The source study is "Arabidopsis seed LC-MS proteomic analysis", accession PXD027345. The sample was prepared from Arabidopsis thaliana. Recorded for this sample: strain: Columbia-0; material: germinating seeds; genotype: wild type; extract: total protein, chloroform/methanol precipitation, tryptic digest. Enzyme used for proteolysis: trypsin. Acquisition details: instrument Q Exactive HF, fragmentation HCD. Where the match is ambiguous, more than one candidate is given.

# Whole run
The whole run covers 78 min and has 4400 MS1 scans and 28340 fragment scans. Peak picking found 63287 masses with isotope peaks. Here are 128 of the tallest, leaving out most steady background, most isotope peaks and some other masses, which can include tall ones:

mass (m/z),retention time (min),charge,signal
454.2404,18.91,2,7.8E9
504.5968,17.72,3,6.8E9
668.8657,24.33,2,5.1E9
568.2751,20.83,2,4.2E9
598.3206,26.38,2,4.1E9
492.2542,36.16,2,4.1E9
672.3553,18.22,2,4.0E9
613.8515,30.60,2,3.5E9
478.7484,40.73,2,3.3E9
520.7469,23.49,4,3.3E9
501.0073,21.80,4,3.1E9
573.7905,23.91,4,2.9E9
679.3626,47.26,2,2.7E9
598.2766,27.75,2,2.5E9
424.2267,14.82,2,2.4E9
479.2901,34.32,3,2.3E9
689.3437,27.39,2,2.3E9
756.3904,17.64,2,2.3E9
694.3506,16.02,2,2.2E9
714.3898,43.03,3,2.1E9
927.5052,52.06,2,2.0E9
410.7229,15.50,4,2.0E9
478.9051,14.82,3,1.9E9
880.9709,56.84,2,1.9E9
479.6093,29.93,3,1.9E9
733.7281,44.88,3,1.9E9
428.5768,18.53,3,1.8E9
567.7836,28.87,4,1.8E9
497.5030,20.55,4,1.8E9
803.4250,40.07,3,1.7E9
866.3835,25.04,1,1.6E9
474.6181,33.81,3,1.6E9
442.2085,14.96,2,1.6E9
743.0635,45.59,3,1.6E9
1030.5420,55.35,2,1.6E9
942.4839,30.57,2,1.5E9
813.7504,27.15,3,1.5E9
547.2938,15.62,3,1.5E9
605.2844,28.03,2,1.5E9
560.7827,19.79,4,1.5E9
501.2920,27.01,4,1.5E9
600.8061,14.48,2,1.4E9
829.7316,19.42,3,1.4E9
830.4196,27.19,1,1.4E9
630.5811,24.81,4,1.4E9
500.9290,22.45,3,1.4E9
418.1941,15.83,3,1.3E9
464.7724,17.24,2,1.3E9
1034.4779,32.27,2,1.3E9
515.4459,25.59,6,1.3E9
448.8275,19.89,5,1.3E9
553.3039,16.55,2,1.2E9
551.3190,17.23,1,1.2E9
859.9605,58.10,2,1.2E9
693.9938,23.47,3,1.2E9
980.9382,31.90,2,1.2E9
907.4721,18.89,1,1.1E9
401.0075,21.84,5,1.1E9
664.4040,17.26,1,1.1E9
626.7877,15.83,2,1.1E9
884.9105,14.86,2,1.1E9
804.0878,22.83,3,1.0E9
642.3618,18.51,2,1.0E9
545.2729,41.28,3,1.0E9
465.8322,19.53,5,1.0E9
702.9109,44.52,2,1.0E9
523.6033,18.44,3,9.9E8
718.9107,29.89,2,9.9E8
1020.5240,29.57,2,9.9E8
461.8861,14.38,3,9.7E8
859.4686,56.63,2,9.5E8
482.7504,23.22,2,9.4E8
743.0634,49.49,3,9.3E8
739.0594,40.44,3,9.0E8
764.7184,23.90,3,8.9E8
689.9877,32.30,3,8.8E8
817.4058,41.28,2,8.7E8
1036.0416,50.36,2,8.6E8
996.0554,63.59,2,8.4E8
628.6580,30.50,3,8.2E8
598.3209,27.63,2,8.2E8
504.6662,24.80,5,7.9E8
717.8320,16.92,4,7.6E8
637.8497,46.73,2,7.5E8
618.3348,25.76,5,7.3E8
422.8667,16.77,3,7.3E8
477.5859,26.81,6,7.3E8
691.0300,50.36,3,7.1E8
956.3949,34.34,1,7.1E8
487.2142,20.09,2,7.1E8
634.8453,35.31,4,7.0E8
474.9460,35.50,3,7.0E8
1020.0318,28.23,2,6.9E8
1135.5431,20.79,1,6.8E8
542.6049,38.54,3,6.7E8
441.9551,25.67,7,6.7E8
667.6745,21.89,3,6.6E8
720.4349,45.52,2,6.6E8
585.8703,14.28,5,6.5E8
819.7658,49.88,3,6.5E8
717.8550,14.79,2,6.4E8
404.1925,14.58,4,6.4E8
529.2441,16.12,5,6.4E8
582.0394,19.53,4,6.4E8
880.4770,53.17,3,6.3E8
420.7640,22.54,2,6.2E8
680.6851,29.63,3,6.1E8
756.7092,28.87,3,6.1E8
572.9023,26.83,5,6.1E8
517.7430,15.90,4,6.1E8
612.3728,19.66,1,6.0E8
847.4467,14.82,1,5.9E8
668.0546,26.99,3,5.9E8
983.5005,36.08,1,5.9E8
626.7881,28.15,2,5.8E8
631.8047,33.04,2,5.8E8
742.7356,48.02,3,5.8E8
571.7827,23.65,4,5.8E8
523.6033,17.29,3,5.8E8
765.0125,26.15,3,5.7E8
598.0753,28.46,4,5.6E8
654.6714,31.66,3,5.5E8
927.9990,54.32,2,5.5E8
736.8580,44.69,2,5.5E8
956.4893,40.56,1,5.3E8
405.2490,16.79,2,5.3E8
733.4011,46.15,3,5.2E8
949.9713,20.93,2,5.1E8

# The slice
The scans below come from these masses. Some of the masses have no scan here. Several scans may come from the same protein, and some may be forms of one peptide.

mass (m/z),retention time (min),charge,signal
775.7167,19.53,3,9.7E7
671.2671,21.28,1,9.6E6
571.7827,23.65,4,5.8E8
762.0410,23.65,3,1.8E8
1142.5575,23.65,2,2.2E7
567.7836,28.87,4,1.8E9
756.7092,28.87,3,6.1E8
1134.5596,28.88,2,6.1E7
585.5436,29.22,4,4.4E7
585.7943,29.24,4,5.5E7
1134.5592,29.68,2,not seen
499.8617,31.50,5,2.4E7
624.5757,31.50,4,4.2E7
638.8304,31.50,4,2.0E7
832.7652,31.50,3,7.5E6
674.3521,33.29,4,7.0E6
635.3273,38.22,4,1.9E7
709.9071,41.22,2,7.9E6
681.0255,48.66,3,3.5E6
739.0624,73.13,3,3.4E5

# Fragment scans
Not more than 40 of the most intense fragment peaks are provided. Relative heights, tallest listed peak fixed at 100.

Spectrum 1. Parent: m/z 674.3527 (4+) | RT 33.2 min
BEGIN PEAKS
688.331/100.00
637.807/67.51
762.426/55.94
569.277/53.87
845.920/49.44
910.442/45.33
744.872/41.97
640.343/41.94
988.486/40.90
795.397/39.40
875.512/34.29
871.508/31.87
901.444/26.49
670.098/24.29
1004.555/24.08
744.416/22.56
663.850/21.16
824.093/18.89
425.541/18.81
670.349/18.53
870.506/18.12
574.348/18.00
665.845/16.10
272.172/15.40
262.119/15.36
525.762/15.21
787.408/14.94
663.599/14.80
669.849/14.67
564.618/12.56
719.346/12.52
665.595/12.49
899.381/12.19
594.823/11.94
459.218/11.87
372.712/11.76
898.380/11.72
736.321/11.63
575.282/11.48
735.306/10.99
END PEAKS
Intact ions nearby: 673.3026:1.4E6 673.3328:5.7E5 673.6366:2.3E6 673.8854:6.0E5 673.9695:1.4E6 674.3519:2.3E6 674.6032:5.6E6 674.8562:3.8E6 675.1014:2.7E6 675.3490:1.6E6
Interpretation: (+43.01)-RVKFSTIETTLTHSSPMSYGRPR
Match probability: 55%
Competing matches: RVK(+43.01)FSTIETTLTHSSPMSYGRPR (prob. 25%); another sequence or form (prob. 20%)
Same sequence; the site is what is uncertain.
Protein: 12S seed storage protein CRB (CRB, P15456), if the peptide is right
Interpreted peaks, taking the likeliest candidate:
BEGIN PEAKS
688.331/100.00 y12++
637.807/67.51 y11++
762.426/55.94 b6
569.277/53.87 y10++
845.920/49.44 y15++
910.442/45.33 y16++
744.872/41.97 y13++
640.343/41.94 ?
988.486/40.90 ?
795.397/39.40 y14++
875.512/34.29 b7
871.508/31.87 ?
901.444/26.49 y16-H2O++
670.098/24.29 precursor-NH3++++
1004.555/24.08 b8
744.416/22.56 b6-H2O
663.850/21.16 ?
824.093/18.89 ?
425.541/18.81 y11+++
670.349/18.53 precursor-NH3++++ iso1
870.506/18.12 ?
574.348/18.00 b4
665.845/16.10 ?
272.172/15.40 y2
262.119/15.36 ?
525.762/15.21 y9++
787.408/14.94 ?
663.599/14.80 ?
669.849/14.67 precursor-H2O++++
564.618/12.56 ?
719.346/12.52 ?
665.595/12.49 ?
899.381/12.19 ?
594.823/11.94 b10-H2O++
459.218/11.87 ?
372.712/11.76 b6-H2O++
898.380/11.72 ?
736.321/11.63 ?
575.282/11.48 ?
735.306/10.99 ?
END PEAKS

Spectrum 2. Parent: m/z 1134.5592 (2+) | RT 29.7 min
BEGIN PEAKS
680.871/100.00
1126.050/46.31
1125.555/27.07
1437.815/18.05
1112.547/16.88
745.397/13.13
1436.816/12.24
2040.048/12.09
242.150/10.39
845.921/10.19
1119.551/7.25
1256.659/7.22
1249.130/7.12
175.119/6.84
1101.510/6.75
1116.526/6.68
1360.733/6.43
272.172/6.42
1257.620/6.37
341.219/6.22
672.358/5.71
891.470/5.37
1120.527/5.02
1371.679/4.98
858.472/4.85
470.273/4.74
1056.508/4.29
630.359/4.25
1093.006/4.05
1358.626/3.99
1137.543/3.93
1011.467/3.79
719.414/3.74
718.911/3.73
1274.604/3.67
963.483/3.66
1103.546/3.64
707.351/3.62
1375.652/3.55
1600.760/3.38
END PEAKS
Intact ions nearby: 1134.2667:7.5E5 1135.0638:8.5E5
Interpretation: FSTIETTLTHSSPMSYGRPR
Match probability: 90%
Competing matches: -
Protein: 12S seed storage protein CRB (CRB, P15456)
Interpreted peaks:
BEGIN PEAKS
680.871/100.00 ?
1126.050/46.31 precursor-NH3++
1125.555/27.07 precursor-H2O++
1437.815/18.05 ?
1112.547/16.88 ?
745.397/13.13 ?
1436.816/12.24 ?
2040.048/12.09 ?
242.150/10.39 ?
845.921/10.19 y15++
1119.551/7.25 ?
1256.659/7.22 ?
1249.130/7.12 ?
175.119/6.84 y1
1101.510/6.75 ?
1116.526/6.68 ?
1360.733/6.43 ?
272.172/6.42 y2
1257.620/6.37 ?
341.219/6.22 ?
672.358/5.71 ?
891.470/5.37 ?
1120.527/5.02 y10-NH3
1371.679/4.98 ?
858.472/4.85 ?
470.273/4.74 ?
1056.508/4.29 ?
630.359/4.25 ?
1093.006/4.05 ?
1358.626/3.99 y12-NH3
1137.543/3.93 y10
1011.467/3.79 ?
719.414/3.74 ?
718.911/3.73 ?
1274.604/3.67 y11
963.483/3.66 y8
1103.546/3.64 ?
707.351/3.62 ?
1375.652/3.55 y12
1600.760/3.38 ?
END PEAKS

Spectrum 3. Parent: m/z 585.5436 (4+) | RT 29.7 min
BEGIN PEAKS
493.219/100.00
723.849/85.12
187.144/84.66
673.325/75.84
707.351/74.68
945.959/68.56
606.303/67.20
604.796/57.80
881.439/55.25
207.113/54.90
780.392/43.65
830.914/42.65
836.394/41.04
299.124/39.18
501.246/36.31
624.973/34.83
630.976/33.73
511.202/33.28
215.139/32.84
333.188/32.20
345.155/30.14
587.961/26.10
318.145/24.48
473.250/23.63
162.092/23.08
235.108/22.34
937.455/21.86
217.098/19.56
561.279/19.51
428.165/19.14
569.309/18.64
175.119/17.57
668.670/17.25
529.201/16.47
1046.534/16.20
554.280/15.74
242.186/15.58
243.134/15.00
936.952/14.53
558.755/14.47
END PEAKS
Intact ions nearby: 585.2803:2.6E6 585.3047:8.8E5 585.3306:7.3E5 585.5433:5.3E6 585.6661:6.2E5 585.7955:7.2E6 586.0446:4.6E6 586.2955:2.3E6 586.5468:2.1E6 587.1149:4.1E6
Interpretation: FSTIETTLTHSSPMSYGRPRA
Match probability: 99%
Competing matches: -
Protein: 12S seed storage protein CRB (CRB, P15456)
Interpreted peaks:
BEGIN PEAKS
493.219/100.00 ?
723.849/85.12 y13++
187.144/84.66 int. TI-CO
673.325/75.84 y12++
707.351/74.68 ?
945.959/68.56 y17++
606.303/67.20 ?
604.796/57.80 y11++
881.439/55.25 y16++
207.113/54.90 a2
780.392/43.65 precursor+++
830.914/42.65 y15++
836.394/41.04 ?
299.124/39.18 ?
501.246/36.31 ?
624.973/34.83 ?
630.976/33.73 y17+++
511.202/33.28 ?
215.139/32.84 int. TI
333.188/32.20 ?
345.155/30.14 ?
587.961/26.10 y16+++
318.145/24.48 b3-H2O
473.250/23.63 ?
162.092/23.08 ?
235.108/22.34 b2
937.455/21.86 y17-H2O++ iso1
217.098/19.56 b2-H2O
561.279/19.51 y10++
428.165/19.14 ?
569.309/18.64 ?
175.119/17.57 ?
668.670/17.25 y18+++
529.201/16.47 ?
1046.534/16.20 ?
554.280/15.74 y15+++
242.186/15.58 ?
243.134/15.00 int. IE
936.952/14.53 y17-H2O++
558.755/14.47 ?
END PEAKS

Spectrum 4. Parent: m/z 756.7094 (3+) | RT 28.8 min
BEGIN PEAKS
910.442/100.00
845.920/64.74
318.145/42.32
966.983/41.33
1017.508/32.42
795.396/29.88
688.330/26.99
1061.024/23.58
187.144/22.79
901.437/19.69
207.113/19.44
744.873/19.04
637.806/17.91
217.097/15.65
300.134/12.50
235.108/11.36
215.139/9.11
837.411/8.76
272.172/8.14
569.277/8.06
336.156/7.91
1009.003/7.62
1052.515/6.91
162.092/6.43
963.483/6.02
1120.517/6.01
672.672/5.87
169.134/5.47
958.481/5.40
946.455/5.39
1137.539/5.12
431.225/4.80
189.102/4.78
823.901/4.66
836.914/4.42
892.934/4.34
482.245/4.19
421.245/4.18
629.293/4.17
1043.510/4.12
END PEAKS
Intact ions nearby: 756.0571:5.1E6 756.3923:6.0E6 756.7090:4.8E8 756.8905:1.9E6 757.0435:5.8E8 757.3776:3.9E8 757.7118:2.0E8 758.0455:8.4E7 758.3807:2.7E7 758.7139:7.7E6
The same neutral mass as scan 2, at another charge. Shared peaks include that scan's y2, y8, y10 and y15++.
Interpretation: FSTIETTLTHSSPMSYGRPR
Match probability: 99%
Competing matches: -
Protein: 12S seed storage protein CRB (CRB, P15456)
Interpreted peaks:
BEGIN PEAKS
910.442/100.00 y16++
845.920/64.74 y15++
318.145/42.32 b3-H2O
966.983/41.33 y17++
1017.508/32.42 y18++
795.396/29.88 y14++
688.330/26.99 y12++
1061.024/23.58 y19++
187.144/22.79 int. TI-CO
901.437/19.69 y16-H2O++
207.113/19.44 a2
744.873/19.04 y13++
637.806/17.91 y11++
217.097/15.65 b2-H2O
300.134/12.50 ?
235.108/11.36 b2
215.139/9.11 int. TI
837.411/8.76 y15-NH3++
272.172/8.14 y2
569.277/8.06 y10++
336.156/7.91 b3
1009.003/7.62 y18-NH3++
1052.515/6.91 y19-NH3++
162.092/6.43 ?
963.483/6.02 y8
1120.517/6.01 y10-NH3
672.672/5.87 ?
169.134/5.47 ?
958.481/5.40 ?
946.455/5.39 y8-NH3
1137.539/5.12 y10
431.225/4.80 b4-H2O
189.102/4.78 ?
823.901/4.66 ?
836.914/4.42 y15-H2O++
892.934/4.34 ?
482.245/4.19 y8++
421.245/4.18 ?
629.293/4.17 y11-NH3++
1043.510/4.12 ?
END PEAKS

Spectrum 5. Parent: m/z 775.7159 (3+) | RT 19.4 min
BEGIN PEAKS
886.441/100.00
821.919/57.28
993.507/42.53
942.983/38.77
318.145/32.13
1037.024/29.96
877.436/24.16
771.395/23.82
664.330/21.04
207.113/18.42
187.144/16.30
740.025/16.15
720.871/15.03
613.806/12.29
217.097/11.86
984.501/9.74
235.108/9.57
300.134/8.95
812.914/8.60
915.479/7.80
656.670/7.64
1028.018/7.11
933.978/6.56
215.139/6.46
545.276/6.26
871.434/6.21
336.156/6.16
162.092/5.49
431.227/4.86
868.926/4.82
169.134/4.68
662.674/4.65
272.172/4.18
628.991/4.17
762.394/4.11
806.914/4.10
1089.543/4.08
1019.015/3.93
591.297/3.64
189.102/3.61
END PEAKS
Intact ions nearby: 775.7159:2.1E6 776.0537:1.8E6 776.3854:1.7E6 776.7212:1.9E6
Interpretation: FSTIETTLTH(+57.02)SSPMSYGRPR
Match probability: 30%
Competing matches: FSTIE(+57.02)TTLTHSSPMSYGRPR (prob. 5%); another sequence or form (prob. 65%)
Same sequence; the site is what is uncertain.
Protein: 12S seed storage protein CRB (CRB, P15456), if the peptide is right
Interpreted peaks, taking the likeliest candidate:
BEGIN PEAKS
886.441/100.00 ?
821.919/57.28 ?
993.507/42.53 ?
942.983/38.77 ?
318.145/32.13 b3-H2O
1037.024/29.96 y18-H2O++
877.436/24.16 ?
771.395/23.82 ?
664.330/21.04 ?
207.113/18.42 a2
187.144/16.30 ?
740.025/16.15 ?
720.871/15.03 ?
613.806/12.29 ?
217.097/11.86 b2-H2O
984.501/9.74 ?
235.108/9.57 b2
300.134/8.95 ?
812.914/8.60 ?
915.479/7.80 ?
656.670/7.64 ?
1028.018/7.11 ?
933.978/6.56 ?
215.139/6.46 ?
545.276/6.26 ?
871.434/6.21 ?
336.156/6.16 b3
162.092/5.49 ?
431.227/4.86 b4-H2O
868.926/4.82 ?
169.134/4.68 ?
662.674/4.65 ?
272.172/4.18 y2
628.991/4.17 ?
762.394/4.11 ?
806.914/4.10 ?
1089.543/4.08 y19++
1019.015/3.93 ?
591.297/3.64 ?
189.102/3.61 ?
END PEAKS

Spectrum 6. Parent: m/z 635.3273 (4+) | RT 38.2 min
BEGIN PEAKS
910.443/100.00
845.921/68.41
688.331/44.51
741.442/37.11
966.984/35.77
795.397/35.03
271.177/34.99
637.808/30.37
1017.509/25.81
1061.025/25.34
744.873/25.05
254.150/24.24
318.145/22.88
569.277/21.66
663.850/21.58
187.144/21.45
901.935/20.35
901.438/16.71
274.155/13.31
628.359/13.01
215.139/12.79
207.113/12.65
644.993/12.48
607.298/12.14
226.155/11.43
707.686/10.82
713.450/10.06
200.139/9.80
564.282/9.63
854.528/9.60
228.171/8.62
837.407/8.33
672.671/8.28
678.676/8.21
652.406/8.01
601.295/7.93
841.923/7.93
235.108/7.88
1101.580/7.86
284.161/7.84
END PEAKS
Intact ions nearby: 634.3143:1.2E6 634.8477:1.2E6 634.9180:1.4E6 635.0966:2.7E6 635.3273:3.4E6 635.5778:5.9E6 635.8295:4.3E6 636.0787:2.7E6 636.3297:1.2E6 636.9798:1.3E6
Compared with scan 4, the neutral mass is about 270.17 Da heavier. The peaks in common include that scan's y11++, y12++, y14++, y15++, y16++, y17++, y18++ and y19++.
Interpretation: (+43.01)-VKFSTIETTLTHSSPMSYGRPR
Match probability: 60%
Competing matches: VK(+43.01)FSTIETTLTHSSPMSYGRPR (prob. 5%); another sequence or form (prob. 35%)
Same sequence; the site is what is uncertain.
Protein: 12S seed storage protein CRB (CRB, P15456), if the peptide is right
Interpreted peaks, taking the likeliest candidate:
BEGIN PEAKS
910.443/100.00 y16++
845.921/68.41 y15++
688.331/44.51 y12++
741.442/37.11 ?
966.984/35.77 y17++
795.397/35.03 y14++
271.177/34.99 b2
637.808/30.37 y11++
1017.509/25.81 y18++
1061.025/25.34 y19++
744.873/25.05 ?
254.150/24.24 b2-NH3
318.145/22.88 ?
569.277/21.66 y10++
663.850/21.58 ?
187.144/21.45 int. TI-CO
901.935/20.35 y16-NH3++
901.438/16.71 y16-H2O++
274.155/13.31 ?
628.359/13.01 ?
215.139/12.79 int. TI
207.113/12.65 int. FS-CO
644.993/12.48 y17+++
607.298/12.14 y16+++
226.155/11.43 ?
707.686/10.82 y19+++
713.450/10.06 ?
200.139/9.80 ?
564.282/9.63 y15+++
854.528/9.60 ?
228.171/8.62 ?
837.407/8.33 y15-NH3++
672.671/8.28 ?
678.676/8.21 y18+++
652.406/8.01 ?
601.295/7.93 ?
841.923/7.93 ?
235.108/7.88 int. FS
1101.580/7.86 ?
284.161/7.84 ?
END PEAKS

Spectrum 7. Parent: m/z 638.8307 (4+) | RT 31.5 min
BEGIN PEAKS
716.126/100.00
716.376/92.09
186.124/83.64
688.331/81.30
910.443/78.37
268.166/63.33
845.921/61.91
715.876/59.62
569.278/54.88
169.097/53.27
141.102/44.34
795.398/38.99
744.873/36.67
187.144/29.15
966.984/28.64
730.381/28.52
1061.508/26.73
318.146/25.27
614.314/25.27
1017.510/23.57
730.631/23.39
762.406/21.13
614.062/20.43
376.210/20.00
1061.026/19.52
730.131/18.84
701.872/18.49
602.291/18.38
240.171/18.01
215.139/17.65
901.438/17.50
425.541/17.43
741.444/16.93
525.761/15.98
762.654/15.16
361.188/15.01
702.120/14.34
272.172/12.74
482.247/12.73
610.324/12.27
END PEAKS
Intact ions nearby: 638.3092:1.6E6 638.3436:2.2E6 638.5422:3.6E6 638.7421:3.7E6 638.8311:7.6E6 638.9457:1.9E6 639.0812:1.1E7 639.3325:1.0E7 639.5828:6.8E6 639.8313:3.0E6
Interpretation: VK(+57.02)FSTIETTLTHSSPMSYGRPR
Match probability: 45%
Competing matches: (+57.02)-VKFSTIETTLTHSSPMSYGRPR (prob. 25%); another sequence or form (prob. 30%)
Same sequence; the site is what is uncertain.
Protein: 12S seed storage protein CRB (CRB, P15456), if the peptide is right
Interpreted peaks, taking the likeliest candidate:
BEGIN PEAKS
716.126/100.00 ?
716.376/92.09 ?
186.124/83.64 ?
688.331/81.30 y12++
910.443/78.37 y16++
268.166/63.33 b2-NH3
845.921/61.91 y15++
715.876/59.62 ?
569.278/54.88 y10++
169.097/53.27 ?
141.102/44.34 ?
795.398/38.99 ?
744.873/36.67 y13++
187.144/29.15 int. TI-CO
966.984/28.64 y17++
730.381/28.52 ?
1061.508/26.73 ?
318.146/25.27 ?
614.314/25.27 y21++++ iso1
1017.510/23.57 y18++
730.631/23.39 ?
762.406/21.13 ?
614.062/20.43 y21++++
376.210/20.00 ?
1061.026/19.52 y19++
730.131/18.84 ?
701.872/18.49 ?
602.291/18.38 ?
240.171/18.01 ?
215.139/17.65 int. TI
901.438/17.50 y16-H2O++
425.541/17.43 y11+++
741.444/16.93 ?
525.761/15.98 y9++
762.654/15.16 ?
361.188/15.01 ?
702.120/14.34 ?
272.172/12.74 y2
482.247/12.73 y8++
610.324/12.27 ?
END PEAKS

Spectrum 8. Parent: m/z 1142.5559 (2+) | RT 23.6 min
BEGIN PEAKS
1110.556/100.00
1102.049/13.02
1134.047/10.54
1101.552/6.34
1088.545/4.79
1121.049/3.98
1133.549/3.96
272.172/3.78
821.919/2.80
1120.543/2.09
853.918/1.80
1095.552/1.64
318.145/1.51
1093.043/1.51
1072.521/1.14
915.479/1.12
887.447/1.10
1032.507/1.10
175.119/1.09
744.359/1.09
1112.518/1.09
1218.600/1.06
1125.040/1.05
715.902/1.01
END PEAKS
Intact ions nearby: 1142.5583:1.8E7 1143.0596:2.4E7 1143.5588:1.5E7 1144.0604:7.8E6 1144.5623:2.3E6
Compared with scan 2, this peptide measures about 15.99 Da heavier. Shared peaks include that scan's y1 and y2. Shifted by that mass, divided by the ion's charge: scan 2's y15++ to 853.918.
Interpretation: FSTIETTLTHSSPM(+15.99)SYGRPR
Match probability: 60%
Competing matches: another sequence or form (prob. 40%)
Protein: 12S seed storage protein CRB (CRB, P15456), if the peptide is right
Interpreted peaks:
BEGIN PEAKS
1110.556/100.00 precursor-CH4SO++
1102.049/13.02 ?
1134.047/10.54 precursor-NH3++
1101.552/6.34 ?
1088.545/4.79 ?
1121.049/3.98 ?
1133.549/3.96 precursor-H2O++
272.172/3.78 y2
821.919/2.80 y15-CH4SO++
1120.543/2.09 ?
853.918/1.80 y15++
1095.552/1.64 ?
318.145/1.51 b3-H2O
1093.043/1.51 ?
1072.521/1.14 ?
915.479/1.12 y8-CH4SO
887.447/1.10 ?
1032.507/1.10 ?
175.119/1.09 y1
744.359/1.09 y13-NH3++
1112.518/1.09 ?
1218.600/1.06 b11
1125.040/1.05 ?
715.902/1.01 ?
END PEAKS

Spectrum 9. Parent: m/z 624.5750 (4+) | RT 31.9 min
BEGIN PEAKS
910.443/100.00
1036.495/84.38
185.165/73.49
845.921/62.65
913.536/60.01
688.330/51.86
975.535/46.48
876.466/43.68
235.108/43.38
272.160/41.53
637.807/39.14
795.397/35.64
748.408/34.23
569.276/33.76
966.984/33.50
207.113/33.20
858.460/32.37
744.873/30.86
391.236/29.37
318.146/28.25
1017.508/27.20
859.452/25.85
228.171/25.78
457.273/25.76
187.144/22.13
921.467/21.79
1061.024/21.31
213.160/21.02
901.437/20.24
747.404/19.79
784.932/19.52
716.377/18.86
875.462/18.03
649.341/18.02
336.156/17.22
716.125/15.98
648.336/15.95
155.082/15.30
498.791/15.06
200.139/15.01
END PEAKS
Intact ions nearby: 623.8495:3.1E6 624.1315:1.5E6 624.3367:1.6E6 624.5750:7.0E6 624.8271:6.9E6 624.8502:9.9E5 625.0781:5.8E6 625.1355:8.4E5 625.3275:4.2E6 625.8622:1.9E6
Compared with scan 4, the neutral mass is about 227.16 Da heavier. Recurring here: scan 4's y12++, y13++, y14++, y15++, y16++, y17++, y18++ and y19++.
Interpretation: VKFSTIETTLTHSSPMSYGRPR
Match probability: 99%
Competing matches: -
Protein: 12S seed storage protein CRB (CRB, P15456)
Interpreted peaks:
BEGIN PEAKS
910.443/100.00 y16++
1036.495/84.38 ?
185.165/73.49 ?
845.921/62.65 y15++
913.536/60.01 ?
688.330/51.86 y12++
975.535/46.48 ?
876.466/43.68 ?
235.108/43.38 ?
272.160/41.53 ?
637.807/39.14 y11++
795.397/35.64 y14++
748.408/34.23 ?
569.276/33.76 y10++
966.984/33.50 y17++
207.113/33.20 ?
858.460/32.37 ?
744.873/30.86 y13++
391.236/29.37 ?
318.146/28.25 int. FST-H2O
1017.508/27.20 y18++
859.452/25.85 ?
228.171/25.78 b2
457.273/25.76 ?
187.144/22.13 ?
921.467/21.79 ?
1061.024/21.31 y19++
213.160/21.02 ?
901.437/20.24 y16-H2O++
747.404/19.79 ?
784.932/19.52 ?
716.377/18.86 ?
875.462/18.03 ?
649.341/18.02 ?
336.156/17.22 int. FST
716.125/15.98 ?
648.336/15.95 ?
155.082/15.30 ?
498.791/15.06 ?
200.139/15.01 ?
END PEAKS

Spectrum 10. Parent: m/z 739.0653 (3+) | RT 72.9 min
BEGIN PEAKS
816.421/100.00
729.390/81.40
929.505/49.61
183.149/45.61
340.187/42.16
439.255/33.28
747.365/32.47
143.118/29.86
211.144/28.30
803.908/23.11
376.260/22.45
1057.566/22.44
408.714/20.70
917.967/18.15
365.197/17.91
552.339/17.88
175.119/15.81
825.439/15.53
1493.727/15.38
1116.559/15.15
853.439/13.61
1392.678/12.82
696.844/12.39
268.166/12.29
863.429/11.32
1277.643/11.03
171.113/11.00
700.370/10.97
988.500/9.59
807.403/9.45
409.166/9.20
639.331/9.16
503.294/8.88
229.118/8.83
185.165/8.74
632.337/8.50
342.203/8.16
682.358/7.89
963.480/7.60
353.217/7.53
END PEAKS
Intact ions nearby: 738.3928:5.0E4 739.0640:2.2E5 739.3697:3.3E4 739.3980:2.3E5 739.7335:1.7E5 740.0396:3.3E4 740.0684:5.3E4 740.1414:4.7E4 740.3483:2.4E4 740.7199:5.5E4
Interpretation: GLPLEVITN(+0.98)GYQISPEEAKR
Match probability: 99%
Competing matches: -
Protein: 12S seed storage protein CRB (CRB, P15456)
Interpreted peaks:
BEGIN PEAKS
816.421/100.00 y7
729.390/81.40 y6
929.505/49.61 y8
183.149/45.61 int. LP-CO
340.187/42.16 int. PLE
439.255/33.28 int. PLEV
747.365/32.47 y13++
143.118/29.86 a2
211.144/28.30 int. LP
803.908/23.11 y14++
376.260/22.45 ?
1057.566/22.44 y9
408.714/20.70 y7++
917.967/18.15 y16++
365.197/17.91 y6++
552.339/17.88 int. PLEVI
175.119/15.81 y1
825.439/15.53 ?
1493.727/15.38 y13
1116.559/15.15 ?
853.439/13.61 y15++
1392.678/12.82 y12
696.844/12.39 y12++
268.166/12.29 b3
863.429/11.32 ?
1277.643/11.03 y11
171.113/11.00 b2
700.370/10.97 ?
988.500/9.59 ?
807.403/9.45 ?
409.166/9.20 ?
639.331/9.16 y11++
503.294/8.88 y4
229.118/8.83 int. EV
185.165/8.74 ?
632.337/8.50 y5
342.203/8.16 int. LEV
682.358/7.89 y18+++
963.480/7.60 ?
353.217/7.53 ?
END PEAKS

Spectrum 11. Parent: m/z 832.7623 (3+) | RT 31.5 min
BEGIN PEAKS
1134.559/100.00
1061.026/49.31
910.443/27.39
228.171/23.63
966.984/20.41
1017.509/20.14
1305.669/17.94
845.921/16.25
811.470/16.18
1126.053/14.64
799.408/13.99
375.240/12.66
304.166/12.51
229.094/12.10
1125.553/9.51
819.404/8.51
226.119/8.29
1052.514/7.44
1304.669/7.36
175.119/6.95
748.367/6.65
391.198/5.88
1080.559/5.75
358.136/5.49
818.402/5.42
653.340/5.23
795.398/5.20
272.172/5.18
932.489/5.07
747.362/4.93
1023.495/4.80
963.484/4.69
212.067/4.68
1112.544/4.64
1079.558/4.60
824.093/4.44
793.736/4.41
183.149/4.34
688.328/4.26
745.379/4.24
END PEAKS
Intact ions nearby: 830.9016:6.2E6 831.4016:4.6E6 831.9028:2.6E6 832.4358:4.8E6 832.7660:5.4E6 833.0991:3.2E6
Interpretation: VKFSTIETTLTHSSPMSYGRPR selected as M+1
Match probability: 99%
Competing matches: -
Protein: 12S seed storage protein CRB (CRB, P15456)
Interpreted peaks:
BEGIN PEAKS
1134.559/100.00 y20++
1061.026/49.31 y19++
910.443/27.39 y16++
228.171/23.63 b2
966.984/20.41 y17++
1017.509/20.14 y18++
1305.669/17.94 ?
845.921/16.25 y15++
811.470/16.18 ?
1126.053/14.64 y20-NH3++
799.408/13.99 y21+++
375.240/12.66 b3
304.166/12.51 ?
229.094/12.10 ?
1125.553/9.51 y20-H2O++
819.404/8.51 ?
226.119/8.29 ?
1052.514/7.44 y19-NH3++
1304.669/7.36 ?
175.119/6.95 y1
748.367/6.65 ?
391.198/5.88 ?
1080.559/5.75 ?
358.136/5.49 ?
818.402/5.42 ?
653.340/5.23 ?
795.398/5.20 y14++
272.172/5.18 y2
932.489/5.07 ?
747.362/4.93 ?
1023.495/4.80 ?
963.484/4.69 y8
212.067/4.68 ?
1112.544/4.64 ?
1079.558/4.60 ?
824.093/4.44 ?
793.736/4.41 ?
183.149/4.34 ?
688.328/4.26 y12++
745.379/4.24 ?
END PEAKS

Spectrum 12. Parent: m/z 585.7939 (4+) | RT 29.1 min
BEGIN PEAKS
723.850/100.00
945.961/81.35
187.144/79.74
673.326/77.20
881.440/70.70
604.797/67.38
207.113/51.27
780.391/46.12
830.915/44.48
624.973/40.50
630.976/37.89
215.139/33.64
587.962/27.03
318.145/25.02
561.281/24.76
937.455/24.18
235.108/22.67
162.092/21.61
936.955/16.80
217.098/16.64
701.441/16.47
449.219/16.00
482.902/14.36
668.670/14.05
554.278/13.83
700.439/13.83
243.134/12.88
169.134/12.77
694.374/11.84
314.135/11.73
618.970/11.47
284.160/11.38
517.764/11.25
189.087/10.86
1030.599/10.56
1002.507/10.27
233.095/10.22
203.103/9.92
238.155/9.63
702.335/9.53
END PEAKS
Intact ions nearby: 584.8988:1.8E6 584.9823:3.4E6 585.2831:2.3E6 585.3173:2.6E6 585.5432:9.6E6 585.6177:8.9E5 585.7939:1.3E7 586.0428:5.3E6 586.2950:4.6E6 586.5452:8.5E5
Interpretation: FSTIETTLTHSSPMSYGRPRA selected as M+1
Match probability: 99%
Competing matches: -
Protein: 12S seed storage protein CRB (CRB, P15456)
Interpreted peaks:
BEGIN PEAKS
723.850/100.00 y13++
945.961/81.35 y17++
187.144/79.74 int. TI-CO
673.326/77.20 y12++
881.440/70.70 y16++
604.797/67.38 y11++
207.113/51.27 a2
780.391/46.12 precursor+++
830.915/44.48 y15++
624.973/40.50 ?
630.976/37.89 y17+++
215.139/33.64 int. TI
587.962/27.03 y16+++
318.145/25.02 b3-H2O
561.281/24.76 y10++
937.455/24.18 y17-H2O++ iso1
235.108/22.67 b2
162.092/21.61 ?
936.955/16.80 y17-H2O++
217.098/16.64 b2-H2O
701.441/16.47 ?
449.219/16.00 y12+++
482.902/14.36 y13+++
668.670/14.05 y18+++
554.278/13.83 y15+++
700.439/13.83 ?
243.134/12.88 int. IE
169.134/12.77 ?
694.374/11.84 ?
314.135/11.73 ?
618.970/11.47 ?
284.160/11.38 ?
517.764/11.25 y9++
189.087/10.86 int. ST
1030.599/10.56 ?
1002.507/10.27 y18++
233.095/10.22 ?
203.103/9.92 int. TT
238.155/9.63 ?
702.335/9.53 ?
END PEAKS

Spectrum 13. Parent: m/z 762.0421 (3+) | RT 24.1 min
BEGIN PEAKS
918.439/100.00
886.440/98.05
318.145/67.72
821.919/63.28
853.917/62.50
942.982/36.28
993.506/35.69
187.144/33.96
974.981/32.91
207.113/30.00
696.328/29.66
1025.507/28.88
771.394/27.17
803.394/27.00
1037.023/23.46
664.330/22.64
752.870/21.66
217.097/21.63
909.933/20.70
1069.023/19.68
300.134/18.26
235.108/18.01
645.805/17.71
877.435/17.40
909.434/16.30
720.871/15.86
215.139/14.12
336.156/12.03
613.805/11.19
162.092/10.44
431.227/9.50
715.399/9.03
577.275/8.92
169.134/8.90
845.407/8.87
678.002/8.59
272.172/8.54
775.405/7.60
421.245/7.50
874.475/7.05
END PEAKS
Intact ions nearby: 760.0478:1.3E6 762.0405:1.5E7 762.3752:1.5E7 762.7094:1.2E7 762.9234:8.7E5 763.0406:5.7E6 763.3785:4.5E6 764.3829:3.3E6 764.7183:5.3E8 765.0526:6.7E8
Relative to scan 4, this peptide measures about 16.00 Da heavier. Recurring here: scan 4's b2, b3 and y2. Shifted by that mass, divided by the ion's charge: scan 4's y10++ to 577.275, y11++ to 645.805, y12++ to 696.328, y13++ to 752.870, y14++ to 803.394.
Interpretation: FSTIETTLTHSSPM(+15.99)SYGRPR
Match probability: 98%
Competing matches: -
Protein: 12S seed storage protein CRB (CRB, P15456)
Interpreted peaks:
BEGIN PEAKS
918.439/100.00 y16++
886.440/98.05 y16-CH4SO++
318.145/67.72 b3-H2O
821.919/63.28 y15-CH4SO++
853.917/62.50 y15++
942.982/36.28 y17-CH4SO++
993.506/35.69 y18-CH4SO++
187.144/33.96 int. TI-CO
974.981/32.91 y17++
207.113/30.00 a2
696.328/29.66 y12++
1025.507/28.88 y18++
771.394/27.17 y14-CH4SO++
803.394/27.00 y14++
1037.023/23.46 y19-CH4SO++
664.330/22.64 y12-CH4SO++
752.870/21.66 y13++
217.097/21.63 b2-H2O
909.933/20.70 y16-NH3++
1069.023/19.68 y19++
300.134/18.26 ?
235.108/18.01 b2
645.805/17.71 y11++
877.435/17.40 ?
909.434/16.30 y16-H2O++
720.871/15.86 y13-CH4SO++
215.139/14.12 int. TI
336.156/12.03 b3
613.805/11.19 y11-CH4SO++
162.092/10.44 ?
431.227/9.50 b4-H2O
715.399/9.03 ?
577.275/8.92 y10++
169.134/8.90 ?
845.407/8.87 y15-NH3++
678.002/8.59 ?
272.172/8.54 y2
775.405/7.60 ?
421.245/7.50 ?
874.475/7.05 ?
END PEAKS

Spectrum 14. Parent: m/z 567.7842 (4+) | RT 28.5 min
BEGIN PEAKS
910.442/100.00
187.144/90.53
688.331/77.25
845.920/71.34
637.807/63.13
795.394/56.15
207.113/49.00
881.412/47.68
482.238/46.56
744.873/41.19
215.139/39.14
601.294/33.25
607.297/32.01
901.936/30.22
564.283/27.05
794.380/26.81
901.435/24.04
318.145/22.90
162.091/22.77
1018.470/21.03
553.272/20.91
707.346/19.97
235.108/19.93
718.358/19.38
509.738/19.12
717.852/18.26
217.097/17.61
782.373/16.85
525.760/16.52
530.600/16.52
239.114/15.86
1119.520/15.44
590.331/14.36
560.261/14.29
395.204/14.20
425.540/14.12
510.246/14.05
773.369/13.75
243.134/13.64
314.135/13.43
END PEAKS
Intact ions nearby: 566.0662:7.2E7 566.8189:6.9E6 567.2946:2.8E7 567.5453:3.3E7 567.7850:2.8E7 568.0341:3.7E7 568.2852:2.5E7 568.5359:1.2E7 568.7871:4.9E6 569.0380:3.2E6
Same neutral mass as scan 4, at another charge and at about the same time. Recurring here: scan 4's b2, y11++, y12++, y13++, y14++, y15++ and y16++.
Interpretation: FSTIETTLTHSSPMSYGRPR
Match probability: 90%
Competing matches: -
Protein: 12S seed storage protein CRB (CRB, P15456)
Interpreted peaks:
BEGIN PEAKS
910.442/100.00 y16++
187.144/90.53 int. TI-CO
688.331/77.25 y12++
845.920/71.34 y15++
637.807/63.13 y11++
795.394/56.15 y14++
207.113/49.00 a2
881.412/47.68 ?
482.238/46.56 ?
744.873/41.19 y13++
215.139/39.14 int. TI
601.294/33.25 ?
607.297/32.01 y16+++
901.936/30.22 y16-NH3++
564.283/27.05 y15+++
794.380/26.81 ?
901.435/24.04 y16-H2O++
318.145/22.90 b3-H2O
162.091/22.77 ?
1018.470/21.03 ?
553.272/20.91 ?
707.346/19.97 ?
235.108/19.93 b2
718.358/19.38 y6-NH3
509.738/19.12 ?
717.852/18.26 ?
217.097/17.61 b2-H2O
782.373/16.85 ?
525.760/16.52 y9++
530.600/16.52 y14+++
239.114/15.86 int. TH
1119.520/15.44 ?
590.331/14.36 ?
560.261/14.29 ?
395.204/14.20 ?
425.540/14.12 y11+++
510.246/14.05 ?
773.369/13.75 ?
243.134/13.64 int. IE
314.135/13.43 ?
END PEAKS

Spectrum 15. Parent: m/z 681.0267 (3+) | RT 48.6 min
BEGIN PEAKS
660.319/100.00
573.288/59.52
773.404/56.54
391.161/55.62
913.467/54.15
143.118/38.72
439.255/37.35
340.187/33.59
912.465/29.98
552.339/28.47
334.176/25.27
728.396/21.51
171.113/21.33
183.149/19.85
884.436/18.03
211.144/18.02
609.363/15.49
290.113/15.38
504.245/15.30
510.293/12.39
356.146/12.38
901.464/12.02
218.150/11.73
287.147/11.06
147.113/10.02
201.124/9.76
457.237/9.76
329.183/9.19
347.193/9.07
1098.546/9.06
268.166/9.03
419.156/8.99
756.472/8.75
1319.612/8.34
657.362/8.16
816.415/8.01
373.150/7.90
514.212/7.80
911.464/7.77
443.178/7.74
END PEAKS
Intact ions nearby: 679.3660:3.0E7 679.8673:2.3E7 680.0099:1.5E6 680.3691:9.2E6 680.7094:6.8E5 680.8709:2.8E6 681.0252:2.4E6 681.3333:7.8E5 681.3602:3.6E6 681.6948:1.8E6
Relative to scan 10, this peptide measures about 174.12 Da lighter. Recurring here: that scan's b2 and b3. Shifted by that mass: scan 10's y13 to 1319.612 (y12 here).
Interpretation: GLPLEVITN(-17.03)GYQISPEEAK
Match probability: 70%
Competing matches: another sequence or form (prob. 30%)
Protein: 12S seed storage protein CRB (CRB, P15456), if the peptide is right
Interpreted peaks:
BEGIN PEAKS
660.319/100.00 y6
573.288/59.52 y5
773.404/56.54 y7
391.161/55.62 ?
913.467/54.15 ?
143.118/38.72 a2
439.255/37.35 int. PLEV
340.187/33.59 int. PLE
912.465/29.98 ?
552.339/28.47 int. PLEVI
334.176/25.27 ?
728.396/21.51 ?
171.113/21.33 b2
183.149/19.85 int. LP-CO
884.436/18.03 y8-NH3
211.144/18.02 int. LP
609.363/15.49 b6
290.113/15.38 ?
504.245/15.30 ?
510.293/12.39 b5
356.146/12.38 int. PEE
901.464/12.02 y8
218.150/11.73 y2
287.147/11.06 y5++
147.113/10.02 y1
201.124/9.76 y2-NH3
457.237/9.76 ?
329.183/9.19 y3-H2O
347.193/9.07 y3
1098.546/9.06 ?
268.166/9.03 b3
419.156/8.99 int. TN(-17.03)GY
756.472/8.75 ?
1319.612/8.34 y12
657.362/8.16 ?
816.415/8.01 ?
373.150/7.90 ?
514.212/7.80 ?
911.464/7.77 ?
443.178/7.74 int. SPEE
END PEAKS

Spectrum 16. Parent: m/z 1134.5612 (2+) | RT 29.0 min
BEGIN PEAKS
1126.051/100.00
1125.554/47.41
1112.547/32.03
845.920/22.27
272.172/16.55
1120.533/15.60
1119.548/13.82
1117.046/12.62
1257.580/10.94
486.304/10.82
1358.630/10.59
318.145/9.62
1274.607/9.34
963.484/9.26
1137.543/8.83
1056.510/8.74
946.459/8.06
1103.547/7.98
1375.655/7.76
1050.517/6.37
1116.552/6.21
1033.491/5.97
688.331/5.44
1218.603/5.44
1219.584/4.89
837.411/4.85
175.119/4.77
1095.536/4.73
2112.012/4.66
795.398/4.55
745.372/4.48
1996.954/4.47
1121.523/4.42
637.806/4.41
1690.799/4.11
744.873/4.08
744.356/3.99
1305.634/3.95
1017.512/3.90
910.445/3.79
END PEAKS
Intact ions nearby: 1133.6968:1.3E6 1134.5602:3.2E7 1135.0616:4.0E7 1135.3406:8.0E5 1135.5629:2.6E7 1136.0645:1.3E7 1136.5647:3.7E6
The same neutral mass as scan 14, in a different charge state. The peaks in common include that scan's y11++, y12++, y13++, y14++, y15++ and y16++.
Interpretation: FSTIETTLTHSSPMSYGRPR
Match probability: 99%
Competing matches: -
Protein: 12S seed storage protein CRB (CRB, P15456)
Interpreted peaks:
BEGIN PEAKS
1126.051/100.00 precursor-NH3++
1125.554/47.41 precursor-H2O++
1112.547/32.03 ?
845.920/22.27 y15++
272.172/16.55 y2
1120.533/15.60 ?
1119.548/13.82 ?
1117.046/12.62 ?
1257.580/10.94 y11-NH3
486.304/10.82 ?
1358.630/10.59 y12-NH3
318.145/9.62 b3-H2O
1274.607/9.34 y11
963.484/9.26 y8
1137.543/8.83 y10
1056.510/8.74 ?
946.459/8.06 y8-NH3
1103.547/7.98 ?
1375.655/7.76 y12
1050.517/6.37 y9
1116.552/6.21 ?
1033.491/5.97 y9-NH3
688.331/5.44 y12++
1218.603/5.44 b11
1219.584/4.89 ?
837.411/4.85 y15-NH3++
175.119/4.77 y1
1095.536/4.73 ?
2112.012/4.66 ?
795.398/4.55 y14++
745.372/4.48 y13++ iso1
1996.954/4.47 b18
1121.523/4.42 ?
637.806/4.41 y11++
1690.799/4.11 ?
744.873/4.08 y13++
744.356/3.99 ?
1305.634/3.95 b12
1017.512/3.90 y18++
910.445/3.79 y16++
END PEAKS

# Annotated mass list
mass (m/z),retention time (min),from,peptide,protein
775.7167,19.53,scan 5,FSTIETTLTH(+57.02)SSPMSYGRPR (only a guess),"CRB, if the peptide is right"
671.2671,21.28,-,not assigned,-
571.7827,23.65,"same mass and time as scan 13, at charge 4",FSTIETTLTHSSPM(+15.99)SYGRPR,CRB
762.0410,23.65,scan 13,FSTIETTLTHSSPM(+15.99)SYGRPR,CRB
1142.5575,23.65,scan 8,FSTIETTLTHSSPM(+15.99)SYGRPR (uncertain),"CRB, if the peptide is right"
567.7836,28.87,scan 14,FSTIETTLTHSSPMSYGRPR,CRB
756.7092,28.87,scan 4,FSTIETTLTHSSPMSYGRPR,CRB
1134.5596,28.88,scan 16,FSTIETTLTHSSPMSYGRPR,CRB
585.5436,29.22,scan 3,FSTIETTLTHSSPMSYGRPRA,CRB
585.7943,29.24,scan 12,FSTIETTLTHSSPMSYGRPRA selected as M+1,CRB
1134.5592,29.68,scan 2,FSTIETTLTHSSPMSYGRPR,CRB
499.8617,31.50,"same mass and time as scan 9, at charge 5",VKFSTIETTLTHSSPMSYGRPR,CRB
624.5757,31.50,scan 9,VKFSTIETTLTHSSPMSYGRPR,CRB
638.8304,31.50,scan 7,VK(+57.02)FSTIETTLTHSSPMSYGRPR (only a guess),"CRB, if the peptide is right"
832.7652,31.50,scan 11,VKFSTIETTLTHSSPMSYGRPR selected as M+1,CRB
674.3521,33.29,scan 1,(+43.01)-RVKFSTIETTLTHSSPMSYGRPR (uncertain),"CRB, if the peptide is right"
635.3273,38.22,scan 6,(+43.01)-VKFSTIETTLTHSSPMSYGRPR (uncertain),"CRB, if the peptide is right"
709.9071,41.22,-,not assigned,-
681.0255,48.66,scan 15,GLPLEVITN(-17.03)GYQISPEEAK (uncertain),"CRB, if the peptide is right"
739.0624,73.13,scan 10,GLPLEVITN(+0.98)GYQISPEEAKR,CRB

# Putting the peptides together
- Scans 2, 3, 4, 9, 10, 11, 12, 13, 14 and 16: 4 peptides of 12S seed storage protein CRB (CRB, P15456). These scans cover residues 413-455 of its 455 residues. Scans 1, 5, 6, 7, 8 and 15 may belong here too.